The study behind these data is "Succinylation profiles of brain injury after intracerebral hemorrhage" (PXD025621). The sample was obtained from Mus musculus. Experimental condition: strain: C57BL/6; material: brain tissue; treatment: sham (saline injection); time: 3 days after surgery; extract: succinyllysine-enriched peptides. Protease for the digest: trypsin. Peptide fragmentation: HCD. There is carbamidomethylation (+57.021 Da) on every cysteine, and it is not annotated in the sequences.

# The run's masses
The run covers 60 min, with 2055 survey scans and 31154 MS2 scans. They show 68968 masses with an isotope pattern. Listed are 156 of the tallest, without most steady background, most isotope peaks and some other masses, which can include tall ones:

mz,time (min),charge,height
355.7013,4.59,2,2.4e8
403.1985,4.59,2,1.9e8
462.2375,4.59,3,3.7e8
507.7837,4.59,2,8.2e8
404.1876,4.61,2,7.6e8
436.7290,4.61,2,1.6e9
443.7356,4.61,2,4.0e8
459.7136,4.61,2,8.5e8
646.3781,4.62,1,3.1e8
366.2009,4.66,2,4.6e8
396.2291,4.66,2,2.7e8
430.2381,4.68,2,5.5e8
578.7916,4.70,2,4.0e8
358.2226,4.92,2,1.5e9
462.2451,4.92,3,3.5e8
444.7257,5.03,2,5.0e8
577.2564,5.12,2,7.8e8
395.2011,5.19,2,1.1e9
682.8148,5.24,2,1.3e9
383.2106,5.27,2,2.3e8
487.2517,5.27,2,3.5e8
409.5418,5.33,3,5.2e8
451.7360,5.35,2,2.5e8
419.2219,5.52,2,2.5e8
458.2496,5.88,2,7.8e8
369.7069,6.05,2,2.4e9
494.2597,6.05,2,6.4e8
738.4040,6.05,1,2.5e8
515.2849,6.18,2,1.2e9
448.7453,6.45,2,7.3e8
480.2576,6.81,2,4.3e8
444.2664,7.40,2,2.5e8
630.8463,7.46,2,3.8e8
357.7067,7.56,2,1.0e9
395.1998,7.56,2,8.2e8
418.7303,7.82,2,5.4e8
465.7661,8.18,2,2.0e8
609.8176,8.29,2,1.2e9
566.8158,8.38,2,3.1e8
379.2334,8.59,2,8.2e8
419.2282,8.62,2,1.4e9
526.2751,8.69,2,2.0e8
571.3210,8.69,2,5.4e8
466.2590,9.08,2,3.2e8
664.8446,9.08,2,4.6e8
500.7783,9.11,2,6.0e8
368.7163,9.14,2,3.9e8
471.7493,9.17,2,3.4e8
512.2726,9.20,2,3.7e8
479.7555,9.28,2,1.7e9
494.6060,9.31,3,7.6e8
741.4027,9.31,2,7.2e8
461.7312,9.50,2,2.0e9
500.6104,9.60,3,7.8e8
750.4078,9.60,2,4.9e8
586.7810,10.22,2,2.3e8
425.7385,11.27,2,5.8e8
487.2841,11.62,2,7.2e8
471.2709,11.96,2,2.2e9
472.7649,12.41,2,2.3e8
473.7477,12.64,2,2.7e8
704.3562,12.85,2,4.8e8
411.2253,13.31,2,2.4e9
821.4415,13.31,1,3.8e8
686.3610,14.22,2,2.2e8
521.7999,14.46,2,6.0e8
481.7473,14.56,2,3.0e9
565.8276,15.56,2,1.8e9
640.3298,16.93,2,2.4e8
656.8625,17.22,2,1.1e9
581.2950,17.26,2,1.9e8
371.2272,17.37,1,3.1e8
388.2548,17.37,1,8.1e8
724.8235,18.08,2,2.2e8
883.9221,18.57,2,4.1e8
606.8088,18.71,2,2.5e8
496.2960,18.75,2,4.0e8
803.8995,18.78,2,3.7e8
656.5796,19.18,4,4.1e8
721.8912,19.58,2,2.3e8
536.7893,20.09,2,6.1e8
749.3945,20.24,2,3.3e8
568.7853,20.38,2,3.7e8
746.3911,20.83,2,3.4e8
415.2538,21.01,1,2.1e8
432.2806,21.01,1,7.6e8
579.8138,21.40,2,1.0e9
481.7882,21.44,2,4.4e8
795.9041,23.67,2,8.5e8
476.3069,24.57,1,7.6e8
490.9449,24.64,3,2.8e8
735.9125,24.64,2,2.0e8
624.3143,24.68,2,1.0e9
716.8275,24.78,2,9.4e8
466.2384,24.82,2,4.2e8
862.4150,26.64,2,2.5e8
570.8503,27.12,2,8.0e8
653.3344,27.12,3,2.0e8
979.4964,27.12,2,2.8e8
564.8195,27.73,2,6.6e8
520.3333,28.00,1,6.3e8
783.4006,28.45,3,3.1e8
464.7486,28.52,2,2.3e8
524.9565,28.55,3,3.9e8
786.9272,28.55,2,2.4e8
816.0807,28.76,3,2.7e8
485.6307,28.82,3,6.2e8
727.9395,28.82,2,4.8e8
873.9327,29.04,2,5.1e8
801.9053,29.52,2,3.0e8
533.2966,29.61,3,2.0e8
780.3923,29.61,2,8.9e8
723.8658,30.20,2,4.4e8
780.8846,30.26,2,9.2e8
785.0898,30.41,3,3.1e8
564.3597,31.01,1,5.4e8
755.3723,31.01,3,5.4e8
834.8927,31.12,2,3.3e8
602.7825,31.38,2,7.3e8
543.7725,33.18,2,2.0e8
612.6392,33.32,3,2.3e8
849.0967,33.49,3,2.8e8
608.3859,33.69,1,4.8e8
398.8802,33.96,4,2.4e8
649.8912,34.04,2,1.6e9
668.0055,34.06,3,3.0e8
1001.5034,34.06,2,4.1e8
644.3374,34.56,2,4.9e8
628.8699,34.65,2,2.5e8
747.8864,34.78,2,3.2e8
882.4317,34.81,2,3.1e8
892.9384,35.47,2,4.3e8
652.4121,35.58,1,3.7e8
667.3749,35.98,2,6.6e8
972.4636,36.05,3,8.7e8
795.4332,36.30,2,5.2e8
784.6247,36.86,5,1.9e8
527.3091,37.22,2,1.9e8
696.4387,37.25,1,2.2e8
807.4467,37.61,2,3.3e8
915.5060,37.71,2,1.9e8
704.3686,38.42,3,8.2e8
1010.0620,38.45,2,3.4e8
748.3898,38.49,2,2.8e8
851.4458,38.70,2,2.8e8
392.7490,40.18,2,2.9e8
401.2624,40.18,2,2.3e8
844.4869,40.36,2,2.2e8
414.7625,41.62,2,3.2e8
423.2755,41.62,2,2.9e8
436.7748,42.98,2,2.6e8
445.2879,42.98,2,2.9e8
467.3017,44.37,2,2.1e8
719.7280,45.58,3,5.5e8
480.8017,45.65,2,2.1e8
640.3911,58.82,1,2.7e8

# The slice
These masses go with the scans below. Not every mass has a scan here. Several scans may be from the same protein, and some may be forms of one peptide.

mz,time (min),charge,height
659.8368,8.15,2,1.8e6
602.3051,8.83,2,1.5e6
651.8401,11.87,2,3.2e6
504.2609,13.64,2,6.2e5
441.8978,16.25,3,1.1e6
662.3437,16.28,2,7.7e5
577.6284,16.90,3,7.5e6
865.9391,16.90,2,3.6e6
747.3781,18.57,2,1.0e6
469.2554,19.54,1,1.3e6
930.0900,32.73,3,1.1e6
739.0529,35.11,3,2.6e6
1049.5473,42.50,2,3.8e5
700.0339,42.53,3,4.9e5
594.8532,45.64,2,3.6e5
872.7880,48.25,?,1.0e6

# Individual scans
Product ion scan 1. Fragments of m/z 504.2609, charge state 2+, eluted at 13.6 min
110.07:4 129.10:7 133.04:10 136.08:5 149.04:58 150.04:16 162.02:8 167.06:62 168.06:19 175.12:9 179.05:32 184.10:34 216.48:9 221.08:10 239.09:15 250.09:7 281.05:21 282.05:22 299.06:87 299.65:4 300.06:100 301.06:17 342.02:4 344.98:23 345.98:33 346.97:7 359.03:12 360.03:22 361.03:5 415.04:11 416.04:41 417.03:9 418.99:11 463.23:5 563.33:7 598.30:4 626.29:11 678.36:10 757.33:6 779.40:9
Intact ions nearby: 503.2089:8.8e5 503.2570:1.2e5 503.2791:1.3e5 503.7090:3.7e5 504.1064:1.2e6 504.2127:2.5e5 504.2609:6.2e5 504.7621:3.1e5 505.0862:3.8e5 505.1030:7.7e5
Peak identities:
175.12 → y1
563.33 → y4
678.36 → y5
779.40 → y6
Proposed sequence: K(succ)TDQFLR [90%]
Source protein: Ubiquinone biosynthesis protein COQ9, mitochondrial (Coq9, Q8K1Z0)

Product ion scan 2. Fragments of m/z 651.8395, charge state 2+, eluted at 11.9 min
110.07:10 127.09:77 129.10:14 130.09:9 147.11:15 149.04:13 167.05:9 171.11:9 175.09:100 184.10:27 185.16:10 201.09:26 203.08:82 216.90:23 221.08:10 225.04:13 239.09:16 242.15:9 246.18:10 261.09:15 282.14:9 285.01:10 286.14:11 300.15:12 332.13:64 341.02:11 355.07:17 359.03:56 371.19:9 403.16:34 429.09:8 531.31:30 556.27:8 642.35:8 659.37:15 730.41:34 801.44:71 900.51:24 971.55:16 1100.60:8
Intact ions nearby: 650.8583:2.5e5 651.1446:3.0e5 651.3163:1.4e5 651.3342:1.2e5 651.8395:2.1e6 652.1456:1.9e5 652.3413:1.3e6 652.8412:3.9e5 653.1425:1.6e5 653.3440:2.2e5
Peak identities:
129.10 → y1-H2O
130.09 → y1-NH3
147.11 → y1
171.11 → internal AV
175.09 → a2
201.09 → internal EA
203.08 → b2
242.15 → internal AVA
246.18 → y2
261.09 → internal ME
282.14 → internal EAV-H2O
286.14 → internal GK(succ)
300.15 → internal EAV
332.13 → b3
371.19 → internal EAVA
403.16 → b4
531.31 → y4
659.37 → y5
730.41 → y6
801.44 → y7
900.51 → y8
971.55 → y9
1100.60 → y10
Proposed sequence: AMEAVAAQGK(succ)VK [99%]
Source protein: Phosphoglycerate mutase 1 (Pgam1, Q9DBJ1)

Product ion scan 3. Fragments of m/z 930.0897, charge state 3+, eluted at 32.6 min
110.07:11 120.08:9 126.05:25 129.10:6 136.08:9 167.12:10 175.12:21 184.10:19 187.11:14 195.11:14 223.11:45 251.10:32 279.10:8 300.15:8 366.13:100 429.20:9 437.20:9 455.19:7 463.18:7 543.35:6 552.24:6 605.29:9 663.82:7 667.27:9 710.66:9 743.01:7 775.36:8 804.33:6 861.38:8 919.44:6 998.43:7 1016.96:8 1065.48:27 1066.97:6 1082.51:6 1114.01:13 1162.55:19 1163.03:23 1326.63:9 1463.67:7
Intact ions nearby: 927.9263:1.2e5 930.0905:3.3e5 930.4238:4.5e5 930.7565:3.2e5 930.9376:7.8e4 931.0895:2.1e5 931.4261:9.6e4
Peak identities:
110.07 → immonium H
120.08 → immonium F
136.08 → immonium Y
167.12 → internal PP-CO
175.12 → y1
195.11 → internal PP
223.11 → a2
251.10 → b2
279.10 → internal YD
366.13 → b3
455.19 → internal PPME
552.24 → internal PPPME
605.29 → y4
663.82 → y10++
667.27 → internal PPMEPD
919.44 → y7
1016.96 → y16++
1065.48 → y17++
1082.51 → y8
1114.01 → y18++
1162.55 → y19++
1326.63 → y10
1463.67 → y11
Proposed sequence: SYDVPPPPMEPDHPFYSNISK(succ)DR [99%]
Source protein: Phosphoglycerate mutase 1 (Pgam1, Q9DBJ1)

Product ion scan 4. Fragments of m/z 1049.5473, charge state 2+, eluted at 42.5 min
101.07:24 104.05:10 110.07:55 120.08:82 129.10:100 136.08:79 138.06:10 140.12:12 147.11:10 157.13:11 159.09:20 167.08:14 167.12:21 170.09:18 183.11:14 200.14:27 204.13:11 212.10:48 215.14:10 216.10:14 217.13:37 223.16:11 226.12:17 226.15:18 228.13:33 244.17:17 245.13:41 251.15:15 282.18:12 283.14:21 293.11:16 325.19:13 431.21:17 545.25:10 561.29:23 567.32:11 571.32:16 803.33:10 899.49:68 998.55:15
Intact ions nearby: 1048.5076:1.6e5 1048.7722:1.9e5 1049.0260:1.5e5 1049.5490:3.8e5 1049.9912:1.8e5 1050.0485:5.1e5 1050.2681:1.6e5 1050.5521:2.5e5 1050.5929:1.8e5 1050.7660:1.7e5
Peak identities:
101.07 → immonium Q
120.08 → immonium F
129.10 → y1-H2O
147.11 → y1
157.13 → a2
159.09 → immonium W
167.12 → b2-H2O
204.13 → y2
282.18 → b3
325.19 → internal VPQ
431.21 → internal PFW
545.25 → internal PFWN
561.29 → y4
567.32 → internal PQIK(succ)
803.33 → internal PFWNEE
899.49 → y7
998.55 → y8
Proposed sequence: ALPFWNEEIVPQIK(succ)EGK [85%]
Source protein: Phosphoglycerate mutase 1 (Pgam1, Q9DBJ1)

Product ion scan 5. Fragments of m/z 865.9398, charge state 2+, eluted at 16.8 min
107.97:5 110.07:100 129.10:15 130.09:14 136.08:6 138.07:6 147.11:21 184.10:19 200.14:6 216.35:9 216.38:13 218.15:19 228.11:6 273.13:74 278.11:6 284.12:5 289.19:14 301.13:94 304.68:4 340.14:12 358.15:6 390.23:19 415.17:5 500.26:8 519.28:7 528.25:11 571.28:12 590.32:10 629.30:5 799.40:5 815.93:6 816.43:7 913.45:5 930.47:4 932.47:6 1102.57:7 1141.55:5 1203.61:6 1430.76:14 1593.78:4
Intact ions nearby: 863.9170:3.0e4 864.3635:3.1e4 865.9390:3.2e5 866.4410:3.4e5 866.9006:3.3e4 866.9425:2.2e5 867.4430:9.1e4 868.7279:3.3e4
Peak identities:
110.07 → immonium H
129.10 → y1-H2O
130.09 → y1-NH3
136.08 → immonium Y
147.11 → y1
200.14 → y2-H2O
218.15 → y2
273.13 → a2
278.11 → internal YGG
289.19 → y3
301.13 → b2
340.14 → b3-H2O
358.15 → b3
390.23 → y4
415.17 → b4
500.26 → a5
519.28 → y5
528.25 → b5
571.28 → b10++
590.32 → y6
629.30 → b6
799.40 → b8
913.45 → b9
932.47 → y8
1102.57 → y10
1141.55 → b10
1203.61 → y11
1430.76 → y14
Proposed sequence: HYGGLTGLNK(succ)AETAAK [99%]
Source protein: Phosphoglycerate mutase 1 (Pgam1, Q9DBJ1) (or a close relative)

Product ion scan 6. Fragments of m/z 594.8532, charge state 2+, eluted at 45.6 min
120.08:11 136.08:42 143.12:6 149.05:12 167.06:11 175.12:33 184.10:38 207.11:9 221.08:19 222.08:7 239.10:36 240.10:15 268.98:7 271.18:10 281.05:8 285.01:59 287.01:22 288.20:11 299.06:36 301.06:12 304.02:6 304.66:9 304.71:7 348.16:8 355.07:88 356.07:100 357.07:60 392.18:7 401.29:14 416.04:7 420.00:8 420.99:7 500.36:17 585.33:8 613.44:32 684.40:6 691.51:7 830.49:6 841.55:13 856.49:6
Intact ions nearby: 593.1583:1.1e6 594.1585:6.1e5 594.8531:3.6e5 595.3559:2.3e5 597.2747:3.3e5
Peak identities:
136.08 → immonium Y
175.12 → y1
271.18 → y2-NH3
288.20 → y2
348.16 → b3
401.29 → y3
500.36 → y4
613.44 → y5
841.55 → y6
Proposed sequence: (ac)-AAYK(succ)LVLIR [99%]
Source protein: Phosphoglycerate mutase 1 (Pgam1, Q9DBJ1)

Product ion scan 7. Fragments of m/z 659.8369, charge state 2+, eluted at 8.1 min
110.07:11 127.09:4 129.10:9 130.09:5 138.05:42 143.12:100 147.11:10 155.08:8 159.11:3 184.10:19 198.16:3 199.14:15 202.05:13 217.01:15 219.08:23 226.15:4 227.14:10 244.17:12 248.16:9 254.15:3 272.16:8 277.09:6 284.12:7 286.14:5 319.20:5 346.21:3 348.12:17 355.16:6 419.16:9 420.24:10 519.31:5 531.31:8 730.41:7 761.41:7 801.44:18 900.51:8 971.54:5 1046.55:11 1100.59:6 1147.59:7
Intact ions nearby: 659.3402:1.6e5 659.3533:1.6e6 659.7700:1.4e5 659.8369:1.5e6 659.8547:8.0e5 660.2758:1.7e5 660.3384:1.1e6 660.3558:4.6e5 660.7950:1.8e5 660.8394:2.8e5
Against scan 2, the neutral mass is about 15.99 Da heavier. The peaks in common include scan 2's y1, y4, y6, y7, y8, y9 and y10. Moved by the same mass: scan 2's b2 to 219.08, b3 to 348.12, b4 to 419.16.
Peak identities:
129.10 → y1-H2O
130.09 → y1-NH3
147.11 → y1
155.08 → b2-CH4SO
219.08 → b2
284.12 → b3-CH4SO
348.12 → b3
355.16 → b4-CH4SO
419.16 → b4
531.31 → y4
730.41 → y6
801.44 → y7
900.51 → y8
971.54 → y9
1100.59 → y10
Proposed sequence: AM(ox)EAVAAQGK(succ)VK [99%]
Source protein: Phosphoglycerate mutase 1 (Pgam1, Q9DBJ1)

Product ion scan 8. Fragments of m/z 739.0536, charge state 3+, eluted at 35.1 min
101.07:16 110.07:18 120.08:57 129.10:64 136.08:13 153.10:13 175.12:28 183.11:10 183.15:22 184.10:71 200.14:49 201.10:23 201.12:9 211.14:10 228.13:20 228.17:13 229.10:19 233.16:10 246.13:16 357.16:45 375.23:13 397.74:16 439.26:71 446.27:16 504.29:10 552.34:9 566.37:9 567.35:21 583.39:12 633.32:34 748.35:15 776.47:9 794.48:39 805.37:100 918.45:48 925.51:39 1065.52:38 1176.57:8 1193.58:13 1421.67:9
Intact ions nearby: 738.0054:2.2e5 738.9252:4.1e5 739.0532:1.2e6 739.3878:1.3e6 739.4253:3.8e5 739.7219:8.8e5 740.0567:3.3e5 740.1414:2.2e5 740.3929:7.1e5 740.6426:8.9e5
Peak identities:
101.07 → immonium Q
120.08 → immonium F
175.12 → y1
183.11 → internal TV-H2O
183.15 → internal PI-CO
200.14 → a2
201.10 → internal PM-CO
201.12 → internal TV
211.14 → internal PI
228.13 → b2
229.10 → internal PM
357.16 → internal PMQ
375.23 → y3
397.74 → b6++
439.26 → internal PIK(succ)
446.27 → b7++
566.37 → b5
567.35 → internal KPIK(succ)
633.32 → y5
748.35 → y6
776.47 → b6-H2O
794.48 → b6
805.37 → y7
918.45 → y8
1065.52 → y9
1193.58 → y10
1421.67 → y12
Proposed sequence: NLKPIK(succ)PMQFLGDEETVR [99%]
Source protein: Phosphoglycerate mutase 1 (Pgam1, Q9DBJ1)

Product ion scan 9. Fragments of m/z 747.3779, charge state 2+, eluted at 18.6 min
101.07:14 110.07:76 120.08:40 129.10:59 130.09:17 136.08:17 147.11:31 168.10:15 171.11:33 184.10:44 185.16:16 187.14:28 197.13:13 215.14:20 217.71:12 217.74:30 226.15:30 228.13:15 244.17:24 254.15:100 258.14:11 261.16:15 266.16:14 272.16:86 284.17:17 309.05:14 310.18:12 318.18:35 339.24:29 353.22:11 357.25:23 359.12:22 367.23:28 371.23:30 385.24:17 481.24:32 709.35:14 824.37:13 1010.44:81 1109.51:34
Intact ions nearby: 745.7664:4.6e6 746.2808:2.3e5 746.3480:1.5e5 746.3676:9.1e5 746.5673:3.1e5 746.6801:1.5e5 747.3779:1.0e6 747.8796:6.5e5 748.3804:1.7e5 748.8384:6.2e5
Peak identities:
129.10 → y1-H2O
130.09 → y1-NH3
136.08 → immonium Y
147.11 → y1
171.11 → b2
187.14 → internal TL-CO
197.13 → internal TL-H2O
215.14 → internal TL
244.17 → a3
254.15 → b3-H2O
261.16 → y2
272.16 → b3
318.18 → y3
357.25 → a4
367.23 → b4-H2O
371.23 → internal GTLV
385.24 → b4
481.24 → y4
709.35 → y5
824.37 → y6
1010.44 → y8
1109.51 → y9
Proposed sequence: IGTLVGEDK(succ)YGNK [99%]
Source protein: NADH dehydrogenase [ubiquinone] 1 alpha subcomplex subunit 12 (Ndufa12, Q7TMF3)

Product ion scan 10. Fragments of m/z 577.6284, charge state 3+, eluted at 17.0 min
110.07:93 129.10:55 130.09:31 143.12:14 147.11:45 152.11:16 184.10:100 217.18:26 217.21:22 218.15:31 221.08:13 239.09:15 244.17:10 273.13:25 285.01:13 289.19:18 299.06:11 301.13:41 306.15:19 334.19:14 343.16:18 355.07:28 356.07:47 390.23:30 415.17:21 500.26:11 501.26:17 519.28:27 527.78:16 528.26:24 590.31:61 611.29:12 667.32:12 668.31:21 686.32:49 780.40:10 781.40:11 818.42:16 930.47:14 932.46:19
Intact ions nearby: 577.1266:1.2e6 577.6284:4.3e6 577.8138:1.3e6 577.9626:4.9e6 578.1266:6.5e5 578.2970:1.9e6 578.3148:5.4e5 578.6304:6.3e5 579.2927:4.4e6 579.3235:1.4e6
The same neutral mass as scan 5, at another charge and at about the same time. Shared peaks include scan 5's b5, y1, y2, y3, y4, y5, y6 and y8.
Peak identities:
110.07 → immonium H
129.10 → y1-H2O
130.09 → y1-NH3
147.11 → y1
218.15 → y2
273.13 → a2
289.19 → y3
301.13 → b2
306.15 → b6-H2O++
343.16 → internal NK(succ)
390.23 → y4
415.17 → b4
500.26 → a5
501.26 → y5-H2O
519.28 → y5
528.26 → b5
590.31 → y6
611.29 → b6-H2O
668.31 → b7-H2O
686.32 → b7
781.40 → b8-H2O
818.42 → y7
932.46 → y8
Proposed sequence: HYGGLTGLNK(succ)AETAAK [99%]
Source protein: Phosphoglycerate mutase 1 (Pgam1, Q9DBJ1) (or a close relative)

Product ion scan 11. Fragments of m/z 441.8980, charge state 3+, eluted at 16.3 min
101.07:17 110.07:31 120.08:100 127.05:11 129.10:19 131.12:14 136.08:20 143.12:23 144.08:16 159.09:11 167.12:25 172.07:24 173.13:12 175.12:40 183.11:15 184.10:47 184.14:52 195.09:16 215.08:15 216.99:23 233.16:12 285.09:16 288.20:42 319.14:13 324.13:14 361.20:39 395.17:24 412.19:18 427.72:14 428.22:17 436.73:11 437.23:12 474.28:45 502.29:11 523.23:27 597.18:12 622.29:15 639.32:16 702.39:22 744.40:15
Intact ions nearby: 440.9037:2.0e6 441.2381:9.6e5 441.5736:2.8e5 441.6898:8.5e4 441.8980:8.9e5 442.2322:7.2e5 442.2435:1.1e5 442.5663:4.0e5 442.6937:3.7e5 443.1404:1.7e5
Peak identities:
101.07 → immonium Q
110.07 → immonium H
159.09 → immonium W
175.12 → y1
195.09 → b2
324.13 → b3
361.20 → y2
395.17 → b4
474.28 → y3
523.23 → b5
622.29 → b6
702.39 → y4
Proposed sequence: HGEAQVK(succ)IWR [99%]
Source protein: Phosphoglycerate mutase 1 (Pgam1, Q9DBJ1)

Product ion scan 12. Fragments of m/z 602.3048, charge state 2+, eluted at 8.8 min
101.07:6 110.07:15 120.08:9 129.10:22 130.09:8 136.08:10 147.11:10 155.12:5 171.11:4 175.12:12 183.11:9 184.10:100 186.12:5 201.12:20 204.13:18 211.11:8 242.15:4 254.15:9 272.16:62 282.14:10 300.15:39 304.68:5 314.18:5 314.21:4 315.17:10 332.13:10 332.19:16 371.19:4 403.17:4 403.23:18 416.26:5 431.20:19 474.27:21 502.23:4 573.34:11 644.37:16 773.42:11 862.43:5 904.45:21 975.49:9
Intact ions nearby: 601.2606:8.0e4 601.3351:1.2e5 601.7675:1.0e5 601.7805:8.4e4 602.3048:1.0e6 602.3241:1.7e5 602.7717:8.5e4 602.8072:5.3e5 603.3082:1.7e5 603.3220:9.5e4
Peak identities:
101.07 → immonium Q
129.10 → y1-H2O
130.09 → y1-NH3
147.11 → y1
171.11 → internal AV
186.12 → y2-H2O
201.12 → a1
204.13 → y2
242.15 → internal AVA
272.16 → a2
282.14 → b2-H2O
300.15 → b2
314.18 → y3-H2O
315.17 → y3-NH3
332.13 → internal AME
332.19 → y3
371.19 → internal EAVA
403.17 → internal AMEA
403.23 → y4
431.20 → b3
474.27 → y5
644.37 → y7
773.42 → y8
904.45 → y9
975.49 → y10
Proposed sequence: K(succ)AMEAVAAQGK [99%]
Source protein: Phosphoglycerate mutase 1 (Pgam1, Q9DBJ1) (or a close relative)

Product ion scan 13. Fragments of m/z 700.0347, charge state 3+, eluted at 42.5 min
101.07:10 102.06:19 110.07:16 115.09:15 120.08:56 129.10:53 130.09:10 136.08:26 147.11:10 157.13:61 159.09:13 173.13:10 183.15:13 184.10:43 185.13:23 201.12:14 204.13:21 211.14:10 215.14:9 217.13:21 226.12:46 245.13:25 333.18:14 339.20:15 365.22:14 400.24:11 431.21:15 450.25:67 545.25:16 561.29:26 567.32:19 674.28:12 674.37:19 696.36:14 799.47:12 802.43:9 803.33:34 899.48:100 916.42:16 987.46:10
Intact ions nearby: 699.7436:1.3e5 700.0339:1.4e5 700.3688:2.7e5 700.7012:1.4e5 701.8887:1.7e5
Same neutral mass as scan 4, at another charge and at about the same time. Recurring here: that scan's y1, y2, y4 and y7.
Peak identities:
101.07 → immonium Q
102.06 → immonium E
120.08 → immonium F
129.10 → y1-H2O
130.09 → y1-NH3
147.11 → y1
157.13 → a2
159.09 → immonium W
183.15 → internal LP-CO
185.13 → b2
204.13 → y2
211.14 → internal LP
217.13 → internal PF-CO
226.12 → internal PQ
245.13 → internal PF
333.18 → y3
339.20 → internal PQI
431.21 → internal PFW
450.25 → y7++
545.25 → internal PFWN
561.29 → y4
567.32 → internal PQIK(succ)
674.37 → y5
696.36 → internal PQIK(succ)E
802.43 → y6
803.33 → internal PFWNEE
899.48 → y7
987.46 → b8
Proposed sequence: ALPFWNEEIVPQIK(succ)EGK [99%]
Source protein: Phosphoglycerate mutase 1 (Pgam1, Q9DBJ1)

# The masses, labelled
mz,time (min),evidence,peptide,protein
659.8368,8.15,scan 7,AM(ox)EAVAAQGK(succ)VK,Pgam1
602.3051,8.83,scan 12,K(succ)AMEAVAAQGK,Pgam1 (or a close relative)
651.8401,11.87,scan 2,AMEAVAAQGK(succ)VK,Pgam1
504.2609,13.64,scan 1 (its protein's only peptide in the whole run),K(succ)TDQFLR,Coq9 (rests on one peptide)
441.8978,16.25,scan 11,HGEAQVK(succ)IWR,Pgam1
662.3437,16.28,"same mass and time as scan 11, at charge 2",HGEAQVK(succ)IWR,Pgam1
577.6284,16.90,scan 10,HYGGLTGLNK(succ)AETAAK,Pgam1 (or a close relative)
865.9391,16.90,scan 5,HYGGLTGLNK(succ)AETAAK,Pgam1 (or a close relative)
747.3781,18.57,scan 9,IGTLVGEDK(succ)YGNK,Ndufa12
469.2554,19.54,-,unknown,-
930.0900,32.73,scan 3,SYDVPPPPMEPDHPFYSNISK(succ)DR,Pgam1
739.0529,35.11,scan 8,NLKPIK(succ)PMQFLGDEETVR,Pgam1
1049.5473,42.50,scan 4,ALPFWNEEIVPQIK(succ)EGK,Pgam1
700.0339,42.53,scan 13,ALPFWNEEIVPQIK(succ)EGK,Pgam1
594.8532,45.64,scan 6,(ac)-AAYK(succ)LVLIR,Pgam1
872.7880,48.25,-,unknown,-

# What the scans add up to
- Scans 2, 3, 4, 5, 6, 7, 8, 10, 11, 12 and 13: 8 peptides of Phosphoglycerate mutase 1 (Pgam1, Q9DBJ1). These scans cover residues 2-10, 91-116, 118-140, 163-179 and 223-253 of its 254 residues. 2 of the peptides could also come from a close relative.